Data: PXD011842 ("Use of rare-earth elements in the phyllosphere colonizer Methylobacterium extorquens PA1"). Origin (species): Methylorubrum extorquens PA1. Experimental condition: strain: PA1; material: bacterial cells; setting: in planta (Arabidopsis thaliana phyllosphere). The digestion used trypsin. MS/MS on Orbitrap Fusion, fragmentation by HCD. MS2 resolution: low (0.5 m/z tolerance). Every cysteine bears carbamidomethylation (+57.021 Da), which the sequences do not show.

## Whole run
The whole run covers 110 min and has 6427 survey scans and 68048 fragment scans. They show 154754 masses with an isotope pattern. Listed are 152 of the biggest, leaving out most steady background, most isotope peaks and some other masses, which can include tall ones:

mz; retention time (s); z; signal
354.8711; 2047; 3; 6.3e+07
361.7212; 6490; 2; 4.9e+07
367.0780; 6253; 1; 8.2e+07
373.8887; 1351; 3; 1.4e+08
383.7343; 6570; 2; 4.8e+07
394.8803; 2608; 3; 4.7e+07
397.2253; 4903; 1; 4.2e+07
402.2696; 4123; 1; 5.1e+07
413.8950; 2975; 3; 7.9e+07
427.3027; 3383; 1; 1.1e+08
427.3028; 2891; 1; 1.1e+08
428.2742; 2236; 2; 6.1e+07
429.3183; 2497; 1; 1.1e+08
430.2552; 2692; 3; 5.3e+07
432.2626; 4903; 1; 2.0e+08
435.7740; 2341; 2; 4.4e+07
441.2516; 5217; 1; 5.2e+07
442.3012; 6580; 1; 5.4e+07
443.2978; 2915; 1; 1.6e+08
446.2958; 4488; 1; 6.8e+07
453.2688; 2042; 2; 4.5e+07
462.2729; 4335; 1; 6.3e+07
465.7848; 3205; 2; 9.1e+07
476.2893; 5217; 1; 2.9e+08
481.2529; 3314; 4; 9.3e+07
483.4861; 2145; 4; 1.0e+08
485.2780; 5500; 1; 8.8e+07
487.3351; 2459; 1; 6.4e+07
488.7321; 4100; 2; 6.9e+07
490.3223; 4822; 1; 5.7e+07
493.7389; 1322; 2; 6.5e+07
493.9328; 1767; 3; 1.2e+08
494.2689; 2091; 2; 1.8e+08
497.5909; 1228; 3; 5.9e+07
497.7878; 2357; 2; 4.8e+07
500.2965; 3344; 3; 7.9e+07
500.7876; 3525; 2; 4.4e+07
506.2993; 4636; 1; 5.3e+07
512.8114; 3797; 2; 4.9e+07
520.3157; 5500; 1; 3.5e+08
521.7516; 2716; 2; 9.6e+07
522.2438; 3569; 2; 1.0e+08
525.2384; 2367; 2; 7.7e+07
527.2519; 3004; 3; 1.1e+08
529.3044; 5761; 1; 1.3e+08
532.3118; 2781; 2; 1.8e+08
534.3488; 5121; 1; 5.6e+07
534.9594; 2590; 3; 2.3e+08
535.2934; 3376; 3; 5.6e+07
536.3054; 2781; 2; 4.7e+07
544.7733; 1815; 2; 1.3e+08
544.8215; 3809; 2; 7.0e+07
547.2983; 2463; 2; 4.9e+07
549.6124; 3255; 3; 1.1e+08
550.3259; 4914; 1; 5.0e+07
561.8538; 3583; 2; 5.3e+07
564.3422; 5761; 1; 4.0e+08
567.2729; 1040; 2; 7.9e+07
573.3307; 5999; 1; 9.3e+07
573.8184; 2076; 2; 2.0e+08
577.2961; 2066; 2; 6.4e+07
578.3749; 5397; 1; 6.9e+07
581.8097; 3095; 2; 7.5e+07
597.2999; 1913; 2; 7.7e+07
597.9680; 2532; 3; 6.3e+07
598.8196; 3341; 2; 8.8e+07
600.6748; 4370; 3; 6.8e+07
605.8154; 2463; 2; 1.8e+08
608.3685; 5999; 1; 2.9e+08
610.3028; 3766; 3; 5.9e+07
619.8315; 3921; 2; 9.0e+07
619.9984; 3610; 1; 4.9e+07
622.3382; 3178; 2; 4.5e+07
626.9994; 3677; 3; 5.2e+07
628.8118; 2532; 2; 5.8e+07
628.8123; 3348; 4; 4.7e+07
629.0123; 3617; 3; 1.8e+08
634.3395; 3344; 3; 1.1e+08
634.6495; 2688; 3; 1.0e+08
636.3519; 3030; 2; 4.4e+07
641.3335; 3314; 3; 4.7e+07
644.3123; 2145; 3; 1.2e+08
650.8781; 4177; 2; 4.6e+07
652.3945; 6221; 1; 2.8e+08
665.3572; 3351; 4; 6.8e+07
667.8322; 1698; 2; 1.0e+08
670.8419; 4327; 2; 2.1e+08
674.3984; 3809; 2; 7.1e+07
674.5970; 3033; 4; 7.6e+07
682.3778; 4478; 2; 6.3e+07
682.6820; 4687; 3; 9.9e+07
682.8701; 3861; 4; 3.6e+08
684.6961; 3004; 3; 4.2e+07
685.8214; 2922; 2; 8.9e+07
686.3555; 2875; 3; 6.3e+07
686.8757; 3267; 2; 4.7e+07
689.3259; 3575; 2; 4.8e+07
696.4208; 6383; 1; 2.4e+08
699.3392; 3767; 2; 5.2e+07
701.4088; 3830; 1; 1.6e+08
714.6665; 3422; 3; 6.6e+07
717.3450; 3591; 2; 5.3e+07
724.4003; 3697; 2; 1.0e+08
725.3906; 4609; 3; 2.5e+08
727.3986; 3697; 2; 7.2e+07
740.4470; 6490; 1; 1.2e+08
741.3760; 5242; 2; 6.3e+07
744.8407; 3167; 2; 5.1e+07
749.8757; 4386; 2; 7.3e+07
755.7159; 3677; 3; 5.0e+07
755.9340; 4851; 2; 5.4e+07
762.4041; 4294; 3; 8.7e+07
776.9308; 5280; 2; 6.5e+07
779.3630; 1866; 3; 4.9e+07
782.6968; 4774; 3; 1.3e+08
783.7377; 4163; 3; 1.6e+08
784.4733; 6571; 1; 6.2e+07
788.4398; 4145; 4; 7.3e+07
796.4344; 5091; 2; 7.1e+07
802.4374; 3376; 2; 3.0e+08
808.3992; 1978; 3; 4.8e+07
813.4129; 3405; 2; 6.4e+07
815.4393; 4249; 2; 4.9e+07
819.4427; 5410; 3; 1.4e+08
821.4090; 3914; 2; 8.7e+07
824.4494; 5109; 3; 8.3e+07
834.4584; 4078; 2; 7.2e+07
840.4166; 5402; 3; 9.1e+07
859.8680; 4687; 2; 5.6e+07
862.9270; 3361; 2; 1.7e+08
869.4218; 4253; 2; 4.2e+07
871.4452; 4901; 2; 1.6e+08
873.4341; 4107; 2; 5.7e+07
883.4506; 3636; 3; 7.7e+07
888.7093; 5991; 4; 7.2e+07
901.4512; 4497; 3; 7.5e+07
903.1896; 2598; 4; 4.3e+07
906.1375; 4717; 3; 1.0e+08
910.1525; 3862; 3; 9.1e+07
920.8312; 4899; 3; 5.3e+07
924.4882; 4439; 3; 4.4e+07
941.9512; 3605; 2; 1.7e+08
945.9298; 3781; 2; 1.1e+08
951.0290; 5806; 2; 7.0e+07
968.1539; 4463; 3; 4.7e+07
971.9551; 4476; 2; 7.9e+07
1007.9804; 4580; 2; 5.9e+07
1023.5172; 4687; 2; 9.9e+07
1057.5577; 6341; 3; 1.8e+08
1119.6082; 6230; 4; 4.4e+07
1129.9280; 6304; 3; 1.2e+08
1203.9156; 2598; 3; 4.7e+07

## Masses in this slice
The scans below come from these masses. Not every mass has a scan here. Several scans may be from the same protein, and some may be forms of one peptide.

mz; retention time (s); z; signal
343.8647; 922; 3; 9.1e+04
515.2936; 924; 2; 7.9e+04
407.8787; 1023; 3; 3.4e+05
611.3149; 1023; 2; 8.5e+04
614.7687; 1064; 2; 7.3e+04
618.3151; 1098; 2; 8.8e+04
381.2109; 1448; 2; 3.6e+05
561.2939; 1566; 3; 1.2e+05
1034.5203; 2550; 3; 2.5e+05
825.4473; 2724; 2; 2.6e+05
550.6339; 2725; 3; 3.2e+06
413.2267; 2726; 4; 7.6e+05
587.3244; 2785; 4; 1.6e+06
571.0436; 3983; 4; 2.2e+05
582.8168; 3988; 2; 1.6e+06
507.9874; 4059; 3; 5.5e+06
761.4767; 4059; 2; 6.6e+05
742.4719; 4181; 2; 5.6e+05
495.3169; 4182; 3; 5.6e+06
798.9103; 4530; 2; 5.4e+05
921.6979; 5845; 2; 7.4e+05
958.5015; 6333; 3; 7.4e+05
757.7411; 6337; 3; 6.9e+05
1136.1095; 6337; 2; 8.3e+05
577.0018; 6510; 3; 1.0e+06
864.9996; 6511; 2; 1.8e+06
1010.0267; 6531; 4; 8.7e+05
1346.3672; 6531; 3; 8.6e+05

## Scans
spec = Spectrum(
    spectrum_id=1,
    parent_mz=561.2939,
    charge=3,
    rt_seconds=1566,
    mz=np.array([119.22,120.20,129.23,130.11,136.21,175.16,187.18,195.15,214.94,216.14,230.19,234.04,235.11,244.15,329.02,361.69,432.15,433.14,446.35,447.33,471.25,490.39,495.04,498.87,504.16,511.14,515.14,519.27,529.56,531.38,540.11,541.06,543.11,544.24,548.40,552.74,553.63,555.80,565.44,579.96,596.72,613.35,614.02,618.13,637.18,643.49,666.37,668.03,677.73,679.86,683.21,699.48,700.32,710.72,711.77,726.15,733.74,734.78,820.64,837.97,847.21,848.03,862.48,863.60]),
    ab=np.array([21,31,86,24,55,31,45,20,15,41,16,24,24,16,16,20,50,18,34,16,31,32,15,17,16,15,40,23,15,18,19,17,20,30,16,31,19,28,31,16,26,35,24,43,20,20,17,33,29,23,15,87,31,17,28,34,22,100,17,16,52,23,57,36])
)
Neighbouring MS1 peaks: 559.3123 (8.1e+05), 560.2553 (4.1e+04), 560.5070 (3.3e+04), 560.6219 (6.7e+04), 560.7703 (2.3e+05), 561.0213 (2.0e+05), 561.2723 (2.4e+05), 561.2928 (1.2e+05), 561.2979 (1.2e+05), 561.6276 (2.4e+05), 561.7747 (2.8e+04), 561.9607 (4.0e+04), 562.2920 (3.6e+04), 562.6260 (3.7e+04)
Leading candidate: SKLESGFAYGGNPAKR
Confidence: high
From: Gamma carbonic anhydrase family protein (KEC54_08705, A0A2N9AUV5, Methylorubrum extorquens)
Peak identities: 120.20: imm(F); 136.21: imm(Y); 175.16: y1+; 216.14: b2+; 432.15: y8++; 471.25: y4+; 699.48: y7+; 700.32: y7+ M+1; 862.48: y8+; 863.60: y8+ M+1

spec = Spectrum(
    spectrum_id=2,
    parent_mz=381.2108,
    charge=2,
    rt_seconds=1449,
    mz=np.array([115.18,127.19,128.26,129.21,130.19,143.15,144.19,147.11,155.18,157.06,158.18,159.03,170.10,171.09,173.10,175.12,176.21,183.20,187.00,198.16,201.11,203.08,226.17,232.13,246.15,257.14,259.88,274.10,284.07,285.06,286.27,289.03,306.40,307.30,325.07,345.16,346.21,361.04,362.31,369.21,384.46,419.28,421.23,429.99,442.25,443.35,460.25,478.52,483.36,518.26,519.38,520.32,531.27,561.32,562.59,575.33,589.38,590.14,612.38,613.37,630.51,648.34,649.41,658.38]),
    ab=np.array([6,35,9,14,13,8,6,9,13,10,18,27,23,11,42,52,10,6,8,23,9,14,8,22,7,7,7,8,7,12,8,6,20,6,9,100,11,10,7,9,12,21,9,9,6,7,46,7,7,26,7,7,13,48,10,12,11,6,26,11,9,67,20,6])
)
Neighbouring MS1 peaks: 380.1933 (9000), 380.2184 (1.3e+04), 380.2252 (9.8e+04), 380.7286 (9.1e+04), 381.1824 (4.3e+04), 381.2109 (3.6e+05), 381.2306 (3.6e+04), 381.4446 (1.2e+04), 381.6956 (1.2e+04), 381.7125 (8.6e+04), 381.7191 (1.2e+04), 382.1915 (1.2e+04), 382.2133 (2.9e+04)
Leading candidate: LSTDGLR
Confidence: fairly high
From: non-specific serine/threonine protein kinase (BK022_05580, A0A1S1P8V2, Methylorubrum extorquens)
Peak identities: 157.06: y1-H2O+; 173.10: a2+; 175.12: y1+; 183.20: b2-H2O+; 201.11: b2+; 274.10: a3+; 284.07: b3-H2O+; 345.16: y3+; 442.25: y4-H2O+; 460.25: y4+; 561.32: y5+; 648.34: y6+; 649.41: y6+ M+1

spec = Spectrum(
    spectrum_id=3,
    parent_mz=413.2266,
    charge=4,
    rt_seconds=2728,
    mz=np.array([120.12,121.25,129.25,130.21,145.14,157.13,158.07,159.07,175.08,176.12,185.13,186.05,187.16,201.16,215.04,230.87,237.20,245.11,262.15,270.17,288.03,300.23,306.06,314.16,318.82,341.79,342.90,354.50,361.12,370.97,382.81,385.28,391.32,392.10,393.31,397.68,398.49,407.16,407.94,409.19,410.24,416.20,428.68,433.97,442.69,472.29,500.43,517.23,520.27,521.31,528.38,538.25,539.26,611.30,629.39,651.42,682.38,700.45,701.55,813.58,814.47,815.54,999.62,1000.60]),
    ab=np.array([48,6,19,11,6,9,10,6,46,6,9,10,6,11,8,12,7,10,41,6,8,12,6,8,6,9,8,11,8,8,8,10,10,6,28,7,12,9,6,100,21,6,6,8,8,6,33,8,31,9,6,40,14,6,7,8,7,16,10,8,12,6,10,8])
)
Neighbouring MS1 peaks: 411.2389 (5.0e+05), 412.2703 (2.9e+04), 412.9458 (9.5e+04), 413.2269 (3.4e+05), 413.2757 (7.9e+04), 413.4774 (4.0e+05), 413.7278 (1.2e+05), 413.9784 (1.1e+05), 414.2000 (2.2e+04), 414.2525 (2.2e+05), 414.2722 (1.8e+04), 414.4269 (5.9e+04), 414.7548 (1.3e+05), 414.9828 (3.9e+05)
Leading candidate: GKKVDTALADLEFSR
Confidence: high
From: Large ribosomal subunit protein uL22 (rplV, A9W4Q6, Methylorubrum extorquens)
Peak identities: 120.12: imm(F); 157.13: y1-H2O+; 175.08: y1+; 186.05: b2+; 245.11: y2-NH3+; 262.15: y2+; 314.16: b3+; 341.79: b7-H2O++; 385.28: a4+; 407.16: b8++; 409.19: y3+; 410.24: y3+ M+1; 442.69: b9++; 500.43: b10++; 520.27: y4-H2O+; 521.31: y4-H2O+ M+1; 528.38: b5+; 538.25: y4+; 539.26: y4+ M+1; 611.30: b6-H2O+; 629.39: b6+; 651.42: y5+; 682.38: b7-H2O+; 700.45: b7+; 813.58: b8+; 999.62: b10+; 1000.60: b10+ M+1

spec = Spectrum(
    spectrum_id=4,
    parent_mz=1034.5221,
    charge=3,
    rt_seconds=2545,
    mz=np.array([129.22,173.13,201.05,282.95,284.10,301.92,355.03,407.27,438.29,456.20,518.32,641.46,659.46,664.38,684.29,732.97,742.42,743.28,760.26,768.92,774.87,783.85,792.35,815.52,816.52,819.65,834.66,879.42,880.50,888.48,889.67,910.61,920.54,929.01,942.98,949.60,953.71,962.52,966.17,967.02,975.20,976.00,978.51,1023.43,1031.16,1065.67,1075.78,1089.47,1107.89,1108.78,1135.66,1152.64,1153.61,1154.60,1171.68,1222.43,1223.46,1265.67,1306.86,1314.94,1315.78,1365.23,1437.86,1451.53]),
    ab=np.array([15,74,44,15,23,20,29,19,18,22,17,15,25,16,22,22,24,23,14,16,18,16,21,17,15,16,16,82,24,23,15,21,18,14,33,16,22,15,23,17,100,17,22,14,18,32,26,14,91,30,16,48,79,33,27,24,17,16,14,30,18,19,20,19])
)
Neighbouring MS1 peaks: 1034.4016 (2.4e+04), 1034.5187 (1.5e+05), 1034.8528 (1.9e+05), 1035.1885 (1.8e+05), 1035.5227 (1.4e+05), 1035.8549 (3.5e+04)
Leading candidate: TVTATGQTKPPAPGQTQGDISSVSQEQM(+15.99)LK
Confidence: high
From: Uncharacterized protein (KEC54_12430, A0AAX3WN68, Methylorubrum extorquens)
Peak identities: 173.13: a2+; 201.05: b2+; 284.10: b3-H2O+; 407.27: y3+; 456.20: b5-H2O+; 518.32: y4-NH3+; 659.46: b7+; 664.38: y5+; 742.42: b8-H2O+; 768.92: b16++; 792.35: y6+; 879.42: y7+; 880.50: y7+ M+1; 888.48: b9+; 889.67: b9+ M+1; 975.20: y18++; 978.51: y8+; 1065.67: y9+; 1107.89: y21++; 1135.66: b12-H2O+ or y10-NH3+; 1152.64: y10+; 1153.61: b12+; 1154.60: b12+ M+1; 1171.68: y22++; 1222.43: y23++; 1265.67: y11+; 1314.94: y25++; 1365.23: y26++; 1437.86: y13+; 1451.53: y28++

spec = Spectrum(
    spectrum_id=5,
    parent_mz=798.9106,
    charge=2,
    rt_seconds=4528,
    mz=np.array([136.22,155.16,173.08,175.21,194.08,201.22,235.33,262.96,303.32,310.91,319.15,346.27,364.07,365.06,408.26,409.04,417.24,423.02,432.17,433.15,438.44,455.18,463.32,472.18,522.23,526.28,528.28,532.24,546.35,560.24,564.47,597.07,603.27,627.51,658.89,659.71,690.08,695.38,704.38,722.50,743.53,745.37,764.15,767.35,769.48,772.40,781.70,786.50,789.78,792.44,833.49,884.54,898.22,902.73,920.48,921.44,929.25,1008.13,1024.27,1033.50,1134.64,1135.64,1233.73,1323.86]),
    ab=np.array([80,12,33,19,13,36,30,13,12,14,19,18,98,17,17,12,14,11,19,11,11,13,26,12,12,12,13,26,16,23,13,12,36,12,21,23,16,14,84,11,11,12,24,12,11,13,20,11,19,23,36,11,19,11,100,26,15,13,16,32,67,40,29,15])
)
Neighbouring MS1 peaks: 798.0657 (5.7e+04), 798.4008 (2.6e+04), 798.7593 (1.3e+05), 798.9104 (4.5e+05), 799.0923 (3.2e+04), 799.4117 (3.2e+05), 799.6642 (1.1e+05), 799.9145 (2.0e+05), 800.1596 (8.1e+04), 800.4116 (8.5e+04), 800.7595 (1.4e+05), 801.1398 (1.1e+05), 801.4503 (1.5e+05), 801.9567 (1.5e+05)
Leading candidate: SLYVTLSETADELR
Confidence: high
From: non-specific serine/threonine protein kinase (BK022_05580, A0A1S1P8V2, Methylorubrum extorquens)
Peak identities: 136.22: imm(Y); 173.08: a2+; 175.21: y1+; 201.22: b2+; 346.27: b3-H2O+; 364.07: b3+; 365.06: b3+ M+1; 417.24: y3+; 463.32: b4+; 532.24: y4+; 546.35: b5-H2O+; 564.47: b5+; 603.27: y5+; 704.38: y6+; 789.78: p-H2O++; 833.49: y7+; 920.48: y8+; 921.44: y8+ M+1; 1033.50: y9+; 1134.64: y10+; 1135.64: y10+ M+1; 1233.73: y11+

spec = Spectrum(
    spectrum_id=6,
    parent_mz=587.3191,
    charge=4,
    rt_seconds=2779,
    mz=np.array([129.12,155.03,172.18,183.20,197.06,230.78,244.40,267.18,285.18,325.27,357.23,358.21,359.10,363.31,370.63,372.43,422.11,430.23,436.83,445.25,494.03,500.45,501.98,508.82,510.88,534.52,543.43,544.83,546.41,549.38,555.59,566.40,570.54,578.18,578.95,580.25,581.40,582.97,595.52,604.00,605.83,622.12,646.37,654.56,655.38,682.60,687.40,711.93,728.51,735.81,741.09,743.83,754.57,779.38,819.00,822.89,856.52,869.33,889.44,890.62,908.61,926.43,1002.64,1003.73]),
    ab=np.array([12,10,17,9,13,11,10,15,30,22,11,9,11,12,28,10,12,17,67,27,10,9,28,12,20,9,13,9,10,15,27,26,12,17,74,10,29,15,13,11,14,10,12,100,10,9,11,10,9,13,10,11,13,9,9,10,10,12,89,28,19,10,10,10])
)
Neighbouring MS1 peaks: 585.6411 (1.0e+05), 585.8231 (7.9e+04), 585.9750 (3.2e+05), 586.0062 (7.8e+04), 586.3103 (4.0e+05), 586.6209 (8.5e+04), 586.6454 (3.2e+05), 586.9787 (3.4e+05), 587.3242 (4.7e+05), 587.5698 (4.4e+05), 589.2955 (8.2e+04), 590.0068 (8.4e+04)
Leading candidate: STVHIATESLPTHIGDRVTVGR
Confidence: high
From: Gamma carbonic anhydrase family protein (KEC54_08705, A0A2N9AUV5, Methylorubrum extorquens)
Peak identities: 436.83: y12+++; 582.97: p-H2O++++; 605.83: y11++; 654.56: y12++; 687.40: y6+; 754.57: y14++; 819.00: y15++; 908.61: b17++; 926.43: b9+

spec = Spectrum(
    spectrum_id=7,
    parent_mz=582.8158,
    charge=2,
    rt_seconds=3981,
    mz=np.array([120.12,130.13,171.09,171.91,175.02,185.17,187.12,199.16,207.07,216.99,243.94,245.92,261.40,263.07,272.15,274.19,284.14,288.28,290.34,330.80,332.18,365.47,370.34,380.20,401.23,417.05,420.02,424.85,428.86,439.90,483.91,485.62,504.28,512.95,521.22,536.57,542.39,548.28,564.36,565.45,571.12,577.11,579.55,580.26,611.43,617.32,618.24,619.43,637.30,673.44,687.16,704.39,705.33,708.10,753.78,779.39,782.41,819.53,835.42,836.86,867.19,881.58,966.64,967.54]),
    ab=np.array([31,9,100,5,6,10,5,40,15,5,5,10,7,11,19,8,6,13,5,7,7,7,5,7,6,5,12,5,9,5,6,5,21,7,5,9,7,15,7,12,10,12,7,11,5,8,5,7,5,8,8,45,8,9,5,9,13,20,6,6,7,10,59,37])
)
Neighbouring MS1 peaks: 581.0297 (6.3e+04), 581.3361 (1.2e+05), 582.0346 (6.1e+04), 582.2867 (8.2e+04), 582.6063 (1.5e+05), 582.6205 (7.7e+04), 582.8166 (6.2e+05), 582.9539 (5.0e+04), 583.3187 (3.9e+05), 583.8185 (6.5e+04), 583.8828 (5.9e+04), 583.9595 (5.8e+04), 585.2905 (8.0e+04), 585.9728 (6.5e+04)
Leading candidate: VVFDSLSELR
Confidence: high
From: non-specific serine/threonine protein kinase (BK022_05580, A0A1S1P8V2, Methylorubrum extorquens)
Peak identities: 120.12: imm(F); 171.09: a2+; 175.02: y1+; 199.16: b2+; 288.28: y2+; 483.91: y8++; 504.28: y4+; 548.28: b5+; 617.32: y5+; 704.39: y6+; 705.33: y6+ M+1; 819.53: y7+; 966.64: y8+; 967.54: y8+ M+1

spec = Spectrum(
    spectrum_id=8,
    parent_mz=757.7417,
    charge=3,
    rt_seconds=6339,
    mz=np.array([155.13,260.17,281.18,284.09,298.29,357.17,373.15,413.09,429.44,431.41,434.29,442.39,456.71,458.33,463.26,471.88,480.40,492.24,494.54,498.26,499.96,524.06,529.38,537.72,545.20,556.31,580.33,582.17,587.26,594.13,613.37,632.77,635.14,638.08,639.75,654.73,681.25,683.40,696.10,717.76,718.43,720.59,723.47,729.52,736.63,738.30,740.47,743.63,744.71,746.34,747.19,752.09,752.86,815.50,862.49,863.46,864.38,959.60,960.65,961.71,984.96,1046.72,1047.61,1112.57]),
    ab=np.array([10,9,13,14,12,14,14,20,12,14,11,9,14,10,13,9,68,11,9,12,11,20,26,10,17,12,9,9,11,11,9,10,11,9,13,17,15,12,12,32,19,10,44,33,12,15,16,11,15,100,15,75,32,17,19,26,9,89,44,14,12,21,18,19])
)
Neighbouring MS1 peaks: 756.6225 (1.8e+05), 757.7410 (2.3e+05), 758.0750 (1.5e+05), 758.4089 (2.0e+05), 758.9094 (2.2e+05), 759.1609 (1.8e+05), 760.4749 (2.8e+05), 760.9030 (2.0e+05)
Leading candidate: LTIMQIDPAELSPGEFAAIVR
Confidence: fairly high
From: non-specific serine/threonine protein kinase (BK022_05580, A0A1S1P8V2, Methylorubrum extorquens)
Peak identities: 458.33: y4+; 480.40: y9++; 524.06: y10++; 529.38: y5+; 580.33: y11++; 613.37: b11++; 683.40: b6-NH3+; 752.09: p-H2O+++; 815.50: b7+; 862.49: y8+; 959.60: y9+; 960.65: y9+ M+1; 1046.72: y10+; 1112.57: b10+

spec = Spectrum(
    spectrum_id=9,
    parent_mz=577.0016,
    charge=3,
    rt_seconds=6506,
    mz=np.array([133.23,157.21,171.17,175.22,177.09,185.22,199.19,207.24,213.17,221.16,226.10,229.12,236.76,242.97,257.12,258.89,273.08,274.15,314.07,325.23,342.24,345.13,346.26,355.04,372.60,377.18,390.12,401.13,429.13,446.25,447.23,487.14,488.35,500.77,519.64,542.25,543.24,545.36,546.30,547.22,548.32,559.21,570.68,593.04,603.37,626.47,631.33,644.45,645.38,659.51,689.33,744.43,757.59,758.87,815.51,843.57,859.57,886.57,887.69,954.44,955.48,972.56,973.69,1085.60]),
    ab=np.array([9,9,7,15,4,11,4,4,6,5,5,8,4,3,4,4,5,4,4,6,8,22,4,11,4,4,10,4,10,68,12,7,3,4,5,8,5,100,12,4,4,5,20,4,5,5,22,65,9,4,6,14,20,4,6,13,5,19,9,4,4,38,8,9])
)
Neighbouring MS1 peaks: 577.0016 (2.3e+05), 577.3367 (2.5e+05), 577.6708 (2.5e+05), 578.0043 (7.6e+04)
Leading candidate: LAGPEYLVEIVVTAVR
Confidence: high
From: RidA family protein (KEC54_22610, A0A2N9AL20, Methylorubrum extorquens)
Peak identities: 157.21: a2+; 175.22: y1+; 185.22: b2+; 345.13: y3+; 446.25: y4+; 447.23: y4+ M+1; 545.36: y5+; 546.30: y5+ M+1; 593.04: b11++; 603.37: a6+; 626.47: y6-H2O+; 631.33: b6+; 644.45: y6+; 645.38: y6+ M+1; 744.43: b7+ or y13++; 757.59: y7+; 843.57: b8+; 886.57: y8+; 887.69: y8+ M+1; 972.56: b9+; 973.69: b9+ M+1; 1085.60: b10+

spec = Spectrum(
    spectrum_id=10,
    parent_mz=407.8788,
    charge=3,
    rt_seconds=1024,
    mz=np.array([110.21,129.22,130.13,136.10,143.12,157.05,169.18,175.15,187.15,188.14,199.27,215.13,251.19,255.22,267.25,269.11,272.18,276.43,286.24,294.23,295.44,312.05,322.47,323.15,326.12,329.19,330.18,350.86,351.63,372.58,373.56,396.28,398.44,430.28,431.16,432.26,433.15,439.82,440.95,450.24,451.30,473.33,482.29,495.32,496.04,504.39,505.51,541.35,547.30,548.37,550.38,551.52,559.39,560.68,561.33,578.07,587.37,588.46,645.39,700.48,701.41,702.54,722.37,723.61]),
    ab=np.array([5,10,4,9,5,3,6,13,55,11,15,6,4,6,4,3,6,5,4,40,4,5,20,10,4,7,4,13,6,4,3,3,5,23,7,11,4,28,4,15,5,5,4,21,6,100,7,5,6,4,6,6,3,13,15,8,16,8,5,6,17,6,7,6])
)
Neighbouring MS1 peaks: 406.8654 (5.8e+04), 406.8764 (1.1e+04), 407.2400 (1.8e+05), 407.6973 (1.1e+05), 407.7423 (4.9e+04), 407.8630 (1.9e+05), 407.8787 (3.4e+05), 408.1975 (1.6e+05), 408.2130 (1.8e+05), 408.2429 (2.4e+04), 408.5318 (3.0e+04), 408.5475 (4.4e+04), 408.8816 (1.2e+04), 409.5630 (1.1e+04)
Leading candidate: TIERYETGPR
Confidence: high
From: RidA family protein (KEC54_22610, A0A2N9AL20, Methylorubrum extorquens)
Peak identities: 136.10: imm(Y); 175.15: y1+; 187.15: a2+; 215.13: b2+; 272.18: y2+; 323.15: b5-H2O++; 329.19: y3+; 430.28: y4+; 431.16: y4+ M+1; 439.82: y7++; 495.32: y8-H2O++; 504.39: y8++; 559.39: y5+; 560.68: y9++; 722.37: y6+

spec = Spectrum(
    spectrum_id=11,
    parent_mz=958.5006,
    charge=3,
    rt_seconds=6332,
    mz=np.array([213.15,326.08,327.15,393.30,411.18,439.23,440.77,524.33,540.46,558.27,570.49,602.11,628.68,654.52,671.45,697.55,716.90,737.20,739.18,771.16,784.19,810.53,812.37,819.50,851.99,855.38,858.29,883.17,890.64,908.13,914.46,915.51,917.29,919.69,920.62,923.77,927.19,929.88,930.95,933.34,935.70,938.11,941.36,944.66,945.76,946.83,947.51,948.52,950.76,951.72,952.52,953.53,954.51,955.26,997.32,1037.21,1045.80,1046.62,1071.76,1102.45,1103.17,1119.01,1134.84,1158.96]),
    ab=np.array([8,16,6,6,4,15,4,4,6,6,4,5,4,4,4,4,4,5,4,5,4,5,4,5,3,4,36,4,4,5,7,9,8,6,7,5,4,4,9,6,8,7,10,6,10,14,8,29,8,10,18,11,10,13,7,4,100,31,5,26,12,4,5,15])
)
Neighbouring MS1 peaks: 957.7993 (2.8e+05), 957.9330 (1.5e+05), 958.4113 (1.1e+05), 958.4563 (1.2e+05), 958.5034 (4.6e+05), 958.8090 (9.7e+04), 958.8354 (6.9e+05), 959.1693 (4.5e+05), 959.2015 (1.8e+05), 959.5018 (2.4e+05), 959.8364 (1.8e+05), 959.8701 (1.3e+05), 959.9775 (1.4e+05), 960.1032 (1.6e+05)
Leading candidate: MTPDLILPYDGILPVFASRPVWCGR
Confidence: fairly high
From: Gamma carbonic anhydrase family protein (KEC54_08705, A0A2N9AUV5, Methylorubrum extorquens)
Peak identities: 558.27: b5+; 671.45: b6+; 858.29: y15++; 915.51: y16++; 952.52: p-H2O+++; 1045.80: y18++; 1102.45: y19++; 1158.96: y20++

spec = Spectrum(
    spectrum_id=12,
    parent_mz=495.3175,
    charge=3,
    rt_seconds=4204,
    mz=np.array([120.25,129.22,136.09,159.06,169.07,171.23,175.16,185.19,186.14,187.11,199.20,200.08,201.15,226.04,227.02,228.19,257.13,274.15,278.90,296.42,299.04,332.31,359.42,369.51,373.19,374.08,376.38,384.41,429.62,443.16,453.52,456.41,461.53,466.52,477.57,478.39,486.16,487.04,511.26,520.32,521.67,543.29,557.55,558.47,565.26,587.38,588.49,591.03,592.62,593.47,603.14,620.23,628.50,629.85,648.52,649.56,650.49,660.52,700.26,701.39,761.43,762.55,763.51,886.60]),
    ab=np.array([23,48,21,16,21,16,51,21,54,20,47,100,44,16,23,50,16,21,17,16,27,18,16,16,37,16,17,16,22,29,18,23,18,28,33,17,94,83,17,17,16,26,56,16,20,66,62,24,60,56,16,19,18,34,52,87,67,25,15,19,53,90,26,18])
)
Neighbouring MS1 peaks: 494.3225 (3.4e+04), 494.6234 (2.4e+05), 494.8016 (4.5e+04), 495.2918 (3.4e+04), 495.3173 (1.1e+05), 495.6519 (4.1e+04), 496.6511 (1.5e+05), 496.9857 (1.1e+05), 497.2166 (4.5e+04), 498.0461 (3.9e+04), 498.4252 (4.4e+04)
Leading candidate: ILKPFANLTIVVR
Confidence: high
From: Large ribosomal subunit protein uL22 (rplV, A9W4Q6, Methylorubrum extorquens)
Peak identities: 120.25: imm(F); 175.16: y1+; 199.20: a2+; 227.02: b2+ or b4++; 257.13: y2-NH3+; 274.15: y2+; 373.19: y3+; 443.16: y8++; 486.16: y4+; 565.26: y10++; 587.38: y5+; 629.85: y11++; 700.26: y6+

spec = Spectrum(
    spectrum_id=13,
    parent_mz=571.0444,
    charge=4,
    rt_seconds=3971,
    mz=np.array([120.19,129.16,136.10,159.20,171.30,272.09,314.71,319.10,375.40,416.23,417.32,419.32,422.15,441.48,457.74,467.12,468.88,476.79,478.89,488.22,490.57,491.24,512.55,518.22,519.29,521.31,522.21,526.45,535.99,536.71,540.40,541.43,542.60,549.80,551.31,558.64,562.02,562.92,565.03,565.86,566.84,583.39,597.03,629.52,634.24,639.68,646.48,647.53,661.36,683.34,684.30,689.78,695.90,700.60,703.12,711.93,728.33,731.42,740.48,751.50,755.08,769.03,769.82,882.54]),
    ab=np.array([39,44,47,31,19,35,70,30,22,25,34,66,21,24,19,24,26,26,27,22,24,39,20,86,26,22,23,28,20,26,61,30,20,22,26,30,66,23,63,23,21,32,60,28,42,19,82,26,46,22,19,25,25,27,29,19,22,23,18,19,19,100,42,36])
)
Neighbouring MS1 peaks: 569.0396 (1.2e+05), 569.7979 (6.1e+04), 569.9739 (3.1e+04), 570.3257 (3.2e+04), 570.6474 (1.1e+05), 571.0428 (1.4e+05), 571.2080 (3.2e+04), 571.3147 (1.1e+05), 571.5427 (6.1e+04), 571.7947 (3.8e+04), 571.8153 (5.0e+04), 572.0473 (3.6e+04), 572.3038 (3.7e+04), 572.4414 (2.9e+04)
Leading candidate: FRGGYHDFVLETGGVQVFPR
Confidence: high
From: non-specific serine/threonine protein kinase (BK022_05580, A0A1S1P8V2, Methylorubrum extorquens)
Peak identities: 120.19: imm(F); 136.10: imm(Y); 272.09: y2+; 417.32: b7++; 419.32: y3+; 441.48: b11+++; 518.22: y4+; 519.29: y4+ M+1; 540.40: b9++; 597.03: b10++; 646.48: y5+; 647.53: y5+ M+1; 661.36: b11++; 703.12: b12-H2O++ or b19+++; 711.93: b12++; 728.33: y6-NH3+; 731.42: b13-H2O++; 740.48: b13++; 769.03: b14++; 882.54: b16++

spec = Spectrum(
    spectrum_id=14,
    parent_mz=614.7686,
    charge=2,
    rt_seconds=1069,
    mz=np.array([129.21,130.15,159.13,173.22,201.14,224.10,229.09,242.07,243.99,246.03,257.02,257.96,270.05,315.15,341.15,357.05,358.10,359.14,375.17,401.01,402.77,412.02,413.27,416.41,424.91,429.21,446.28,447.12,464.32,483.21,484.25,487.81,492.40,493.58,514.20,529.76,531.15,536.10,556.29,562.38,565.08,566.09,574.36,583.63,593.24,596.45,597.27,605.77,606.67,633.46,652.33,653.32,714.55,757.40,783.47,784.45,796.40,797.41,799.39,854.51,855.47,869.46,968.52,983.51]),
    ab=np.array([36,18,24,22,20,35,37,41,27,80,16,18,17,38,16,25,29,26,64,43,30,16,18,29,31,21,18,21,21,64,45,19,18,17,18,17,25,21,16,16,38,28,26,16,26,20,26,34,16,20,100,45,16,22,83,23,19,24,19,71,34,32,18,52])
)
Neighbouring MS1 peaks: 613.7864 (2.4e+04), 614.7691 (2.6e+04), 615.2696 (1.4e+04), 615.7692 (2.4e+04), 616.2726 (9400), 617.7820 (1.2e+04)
Leading candidate: MNEAMSTTSTR
Confidence: high
From: non-specific serine/threonine protein kinase (BK022_05580, A0A1S1P8V2, Methylorubrum extorquens)
Peak identities: 229.09: b2-NH3+; 246.03: b2+; 357.05: b3-H2O+; 358.10: b3-NH3+; 375.17: b3+; 429.21: b4-NH3+; 446.28: b4+; 464.32: y4+; 492.40: y9++; 565.08: y5+; 605.77: p-H2O++; 652.33: y6+; 653.32: y6+ M+1; 783.47: y7+; 784.45: y7+ M+1; 854.51: y8+; 855.47: y8+ M+1; 983.51: y9+

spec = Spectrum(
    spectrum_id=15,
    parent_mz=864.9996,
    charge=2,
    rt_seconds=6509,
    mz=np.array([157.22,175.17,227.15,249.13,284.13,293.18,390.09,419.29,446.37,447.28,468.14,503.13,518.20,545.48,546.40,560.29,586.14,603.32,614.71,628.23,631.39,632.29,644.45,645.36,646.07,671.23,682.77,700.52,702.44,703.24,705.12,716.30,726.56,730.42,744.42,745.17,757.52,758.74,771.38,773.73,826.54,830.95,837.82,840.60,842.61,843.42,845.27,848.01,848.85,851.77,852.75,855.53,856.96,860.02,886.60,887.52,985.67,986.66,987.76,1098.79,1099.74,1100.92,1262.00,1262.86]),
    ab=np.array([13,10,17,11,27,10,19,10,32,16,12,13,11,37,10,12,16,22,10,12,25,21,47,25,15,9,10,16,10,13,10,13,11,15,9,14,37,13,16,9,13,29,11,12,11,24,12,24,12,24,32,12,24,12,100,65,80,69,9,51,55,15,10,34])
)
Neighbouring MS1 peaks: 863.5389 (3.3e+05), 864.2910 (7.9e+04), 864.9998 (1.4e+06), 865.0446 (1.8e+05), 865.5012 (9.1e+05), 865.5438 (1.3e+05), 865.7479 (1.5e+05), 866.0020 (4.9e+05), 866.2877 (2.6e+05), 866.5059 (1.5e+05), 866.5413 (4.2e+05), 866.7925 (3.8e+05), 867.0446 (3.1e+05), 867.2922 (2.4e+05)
Same neutral mass as scan 9, in a different charge state and at about the same time. The peaks in common include that scan's b6+, b8+, y1+, y4+, y5+, y6+, y7+ and y8+.
Leading candidate: LAGPEYLVEIVVTAVR
Confidence: high
From: RidA family protein (KEC54_22610, A0A2N9AL20, Methylorubrum extorquens)
Peak identities: 157.22: a2+; 175.17: y1+; 446.37: y4+; 545.48: y5+; 546.40: y5+ M+1; 603.32: a6+; 631.39: b6+; 644.45: y6+; 645.36: y6+ M+1; 744.42: b7+; 757.52: y7+; 843.42: b8+; 886.60: y8+; 887.52: y8+ M+1; 985.67: y9+; 1098.79: y10+

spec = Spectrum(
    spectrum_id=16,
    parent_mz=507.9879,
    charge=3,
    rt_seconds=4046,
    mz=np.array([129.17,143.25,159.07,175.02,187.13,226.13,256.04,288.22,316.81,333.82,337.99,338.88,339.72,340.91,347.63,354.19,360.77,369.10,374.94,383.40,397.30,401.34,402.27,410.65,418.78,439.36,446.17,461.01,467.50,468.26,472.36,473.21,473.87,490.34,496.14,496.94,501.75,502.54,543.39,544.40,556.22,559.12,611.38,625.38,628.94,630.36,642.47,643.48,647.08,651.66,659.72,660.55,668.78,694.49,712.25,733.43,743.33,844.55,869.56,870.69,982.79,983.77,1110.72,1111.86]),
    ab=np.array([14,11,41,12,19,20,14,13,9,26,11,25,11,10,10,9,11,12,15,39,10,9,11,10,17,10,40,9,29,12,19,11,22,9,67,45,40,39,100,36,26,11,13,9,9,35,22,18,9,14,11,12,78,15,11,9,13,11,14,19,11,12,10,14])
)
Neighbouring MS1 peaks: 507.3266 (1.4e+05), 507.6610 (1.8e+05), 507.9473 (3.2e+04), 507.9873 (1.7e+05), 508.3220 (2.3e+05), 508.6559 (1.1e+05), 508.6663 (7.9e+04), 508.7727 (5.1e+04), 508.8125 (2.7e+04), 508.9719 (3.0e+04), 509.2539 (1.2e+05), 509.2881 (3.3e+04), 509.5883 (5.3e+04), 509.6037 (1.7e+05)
Leading candidate: VSPQKLNLVAALIR
Confidence: high
From: Large ribosomal subunit protein uL22 (rplV, A9W4Q6, Methylorubrum extorquens)
Peak identities: 159.07: a2+; 175.02: y1+; 187.13: b2+; 288.22: y2+; 383.40: y3-H2O+; 401.34: y3+; 446.17: y12+++; 472.36: y4+; 490.34: b9++; 543.39: y5+; 544.40: y5+ M+1; 556.22: y10++; 625.38: y6-NH3+ or a6+; 642.47: y6+; 668.78: y12++; 712.25: y13++; 869.56: y8+; 982.79: y9+; 1110.72: y10+

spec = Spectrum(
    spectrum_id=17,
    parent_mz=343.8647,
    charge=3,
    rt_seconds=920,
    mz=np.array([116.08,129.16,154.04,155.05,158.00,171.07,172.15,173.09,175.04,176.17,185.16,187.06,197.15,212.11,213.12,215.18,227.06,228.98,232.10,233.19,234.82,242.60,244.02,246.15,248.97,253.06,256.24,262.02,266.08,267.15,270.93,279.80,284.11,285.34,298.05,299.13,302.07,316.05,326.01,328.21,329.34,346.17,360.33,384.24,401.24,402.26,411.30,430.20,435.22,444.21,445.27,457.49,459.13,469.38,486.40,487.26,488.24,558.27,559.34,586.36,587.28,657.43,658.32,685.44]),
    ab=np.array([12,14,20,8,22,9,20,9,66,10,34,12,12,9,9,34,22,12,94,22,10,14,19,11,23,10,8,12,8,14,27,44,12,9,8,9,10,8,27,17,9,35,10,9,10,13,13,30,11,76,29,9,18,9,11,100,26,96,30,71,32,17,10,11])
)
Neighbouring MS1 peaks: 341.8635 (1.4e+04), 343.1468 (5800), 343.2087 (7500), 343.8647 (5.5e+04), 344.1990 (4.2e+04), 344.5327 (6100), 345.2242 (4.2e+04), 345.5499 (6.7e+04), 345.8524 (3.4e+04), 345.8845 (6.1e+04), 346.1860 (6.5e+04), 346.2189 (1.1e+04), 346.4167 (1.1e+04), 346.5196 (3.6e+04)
Leading candidate: SRGEGVVIGR
Confidence: high
From: Gamma carbonic anhydrase family protein (KEC54_08705, A0A2N9AUV5, Methylorubrum extorquens)
Peak identities: 175.04: y1+; 227.06: b2-NH3+; 232.10: y2+; 244.02: b2+ or b5++; 284.11: b3-NH3+; 328.21: y3-NH3+; 430.20: b4+; 444.21: y4+; 445.27: y4+ M+1; 487.26: b5+; 488.24: b5+ M+1; 586.36: b6+; 587.28: b6+ M+1

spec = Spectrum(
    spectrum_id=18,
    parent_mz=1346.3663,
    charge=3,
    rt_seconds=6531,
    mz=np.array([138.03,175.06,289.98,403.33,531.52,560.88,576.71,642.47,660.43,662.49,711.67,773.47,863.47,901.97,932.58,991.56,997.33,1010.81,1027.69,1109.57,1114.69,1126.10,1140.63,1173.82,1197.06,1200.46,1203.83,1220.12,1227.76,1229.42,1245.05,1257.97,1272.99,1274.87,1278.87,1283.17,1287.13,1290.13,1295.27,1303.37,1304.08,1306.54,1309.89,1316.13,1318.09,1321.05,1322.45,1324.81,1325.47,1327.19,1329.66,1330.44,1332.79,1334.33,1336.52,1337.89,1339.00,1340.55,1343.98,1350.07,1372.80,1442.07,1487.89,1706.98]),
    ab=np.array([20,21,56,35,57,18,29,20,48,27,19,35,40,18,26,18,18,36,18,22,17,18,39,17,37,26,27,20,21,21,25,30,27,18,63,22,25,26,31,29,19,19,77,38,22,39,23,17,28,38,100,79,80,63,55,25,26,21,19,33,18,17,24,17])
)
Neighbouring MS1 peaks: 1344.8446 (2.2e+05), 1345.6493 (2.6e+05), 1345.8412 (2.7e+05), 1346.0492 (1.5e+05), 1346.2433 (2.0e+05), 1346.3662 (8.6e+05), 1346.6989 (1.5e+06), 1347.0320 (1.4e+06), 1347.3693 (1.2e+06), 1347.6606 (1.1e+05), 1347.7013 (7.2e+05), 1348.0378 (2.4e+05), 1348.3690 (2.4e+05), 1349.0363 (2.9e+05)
Leading candidate: MSQAVAHGDLVFLAGQVAADVVGTGVTAQTQQILEQIDR
Confidence: fairly high
From: RidA family protein (KEC54_22610, A0A2N9AL20, Methylorubrum extorquens)
Peak identities: 175.06: y1+; 289.98: y2+; 403.33: y3+; 531.52: y4+; 642.47: y5-H2O+; 660.43: y5+; 773.47: y6+; 991.56: b20++; 1109.57: b11+; 1324.81: b28-H2O++; 1340.55: p-H2O+++; 1706.98: b17-H2O+

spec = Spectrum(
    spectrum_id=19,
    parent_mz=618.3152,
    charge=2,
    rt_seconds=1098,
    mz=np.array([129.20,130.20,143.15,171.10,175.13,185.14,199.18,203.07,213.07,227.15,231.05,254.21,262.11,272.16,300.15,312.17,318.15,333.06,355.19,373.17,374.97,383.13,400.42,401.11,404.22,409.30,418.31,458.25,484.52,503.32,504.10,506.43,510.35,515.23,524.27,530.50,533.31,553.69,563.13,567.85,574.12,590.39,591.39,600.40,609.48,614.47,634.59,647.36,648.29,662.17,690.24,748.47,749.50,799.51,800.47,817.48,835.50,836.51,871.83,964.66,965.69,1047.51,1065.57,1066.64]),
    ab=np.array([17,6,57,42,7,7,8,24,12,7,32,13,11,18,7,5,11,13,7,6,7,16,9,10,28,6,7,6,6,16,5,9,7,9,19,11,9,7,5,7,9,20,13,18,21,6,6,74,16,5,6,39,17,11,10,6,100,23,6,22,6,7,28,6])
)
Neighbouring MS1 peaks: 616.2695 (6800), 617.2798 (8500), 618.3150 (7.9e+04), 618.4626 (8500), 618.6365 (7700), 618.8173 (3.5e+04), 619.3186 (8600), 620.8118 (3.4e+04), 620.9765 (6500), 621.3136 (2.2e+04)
Leading candidate: AVTESTGSVAASR
Confidence: high
From: Patatin-like phospholipase family protein (KEC54_22080, A0AAX3WDV5, Methylorubrum extorquens)
Peak identities: 143.15: a2+; 171.10: b2+; 175.13: y1+; 254.21: b3-H2O+; 262.11: y2+; 272.16: b3+; 373.17: a4+; 374.97: y8++; 383.13: b4-H2O+; 401.11: b4+; 404.22: y4+; 418.31: y9++; 503.32: y5+; 524.27: y11-H2O++; 533.31: y11++; 590.39: y6+; 609.48: p-H2O++; 647.36: y7+; 648.29: y7+ M+1; 748.47: y8+; 749.50: y8+ M+1; 817.48: y9-H2O+; 835.50: y9+; 836.51: y9+ M+1; 1047.51: y11-H2O+; 1065.57: y11+; 1066.64: y11+ M+1

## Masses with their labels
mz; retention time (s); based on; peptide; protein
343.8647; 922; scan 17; SRGEGVVIGR; Gamma carbonic anhydrase family protein (A0A2N9AUV5)
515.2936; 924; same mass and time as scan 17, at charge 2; SRGEGVVIGR; Gamma carbonic anhydrase family protein (A0A2N9AUV5)
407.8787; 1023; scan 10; TIERYETGPR; RidA family protein (A0A2N9AL20)
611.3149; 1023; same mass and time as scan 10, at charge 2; TIERYETGPR; RidA family protein (A0A2N9AL20)
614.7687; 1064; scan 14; MNEAMSTTSTR; non-specific serine/threonine protein kinase (A0A1S1P8V2)
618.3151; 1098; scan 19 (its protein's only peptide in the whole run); AVTESTGSVAASR; Patatin-like phospholipase family protein (A0AAX3WDV5) (rests on one peptide)
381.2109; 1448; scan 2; LSTDGLR; non-specific serine/threonine protein kinase (A0A1S1P8V2)
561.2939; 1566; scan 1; SKLESGFAYGGNPAKR; Gamma carbonic anhydrase family protein (A0A2N9AUV5)
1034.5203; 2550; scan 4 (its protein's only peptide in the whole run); TVTATGQTKPPAPGQTQGDISSVSQEQM(+15.99)LK; Uncharacterized protein (A0AAX3WN68) (rests on one peptide)
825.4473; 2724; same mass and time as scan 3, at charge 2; GKKVDTALADLEFSR; rplV
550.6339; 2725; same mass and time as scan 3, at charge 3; GKKVDTALADLEFSR; rplV
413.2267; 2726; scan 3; GKKVDTALADLEFSR; rplV
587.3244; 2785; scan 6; STVHIATESLPTHIGDRVTVGR; Gamma carbonic anhydrase family protein (A0A2N9AUV5)
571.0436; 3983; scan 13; FRGGYHDFVLETGGVQVFPR; non-specific serine/threonine protein kinase (A0A1S1P8V2)
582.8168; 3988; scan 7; VVFDSLSELR; non-specific serine/threonine protein kinase (A0A1S1P8V2)
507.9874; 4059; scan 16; VSPQKLNLVAALIR; rplV
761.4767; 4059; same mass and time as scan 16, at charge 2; VSPQKLNLVAALIR; rplV
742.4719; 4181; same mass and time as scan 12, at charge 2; ILKPFANLTIVVR; rplV
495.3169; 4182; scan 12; ILKPFANLTIVVR; rplV
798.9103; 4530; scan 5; SLYVTLSETADELR; non-specific serine/threonine protein kinase (A0A1S1P8V2)
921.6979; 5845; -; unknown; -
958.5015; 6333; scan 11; MTPDLILPYDGILPVFASRPVWCGR; Gamma carbonic anhydrase family protein (A0A2N9AUV5)
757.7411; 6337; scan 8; LTIMQIDPAELSPGEFAAIVR; non-specific serine/threonine protein kinase (A0A1S1P8V2)
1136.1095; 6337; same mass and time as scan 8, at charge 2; LTIMQIDPAELSPGEFAAIVR; non-specific serine/threonine protein kinase (A0A1S1P8V2)
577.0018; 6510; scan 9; LAGPEYLVEIVVTAVR; RidA family protein (A0A2N9AL20)
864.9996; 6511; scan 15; LAGPEYLVEIVVTAVR; RidA family protein (A0A2N9AL20)
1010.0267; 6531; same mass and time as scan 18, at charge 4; MSQAVAHGDLVFLAGQVAADVVGTGVTAQTQQILEQIDR; RidA family protein (A0A2N9AL20)
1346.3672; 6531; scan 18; MSQAVAHGDLVFLAGQVAADVVGTGVTAQTQQILEQIDR; RidA family protein (A0A2N9AL20)

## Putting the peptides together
- Scans 1, 6, 11 and 17: 4 peptides of Gamma carbonic anhydrase family protein (KEC54_08705, A0A2N9AUV5, Methylorubrum extorquens). These scans cover residues 1-25, 66-87, 130-145 and 233-242 of its 340 residues.
- Scans 2, 5, 7, 8, 13 and 14: 6 peptides of non-specific serine/threonine protein kinase (BK022_05580, A0A1S1P8V2, Methylorubrum extorquens). These scans cover residues 1-11, 67-80, 139-148, 224-243, 339-359 and 467-473 of its 508 residues.
- Scans 3, 12 and 16: 3 peptides of Large ribosomal subunit protein uL22 (rplV, A9W4Q6, Methylorubrum extorquens). These scans cover residues 24-52 and 108-120 of its 127 residues.
- Scans 9, 10, 15 and 18: 3 peptides of RidA family protein (KEC54_22610, A0A2N9AL20, Methylorubrum extorquens). These scans cover residues 2-50 and 101-116 of its 119 residues.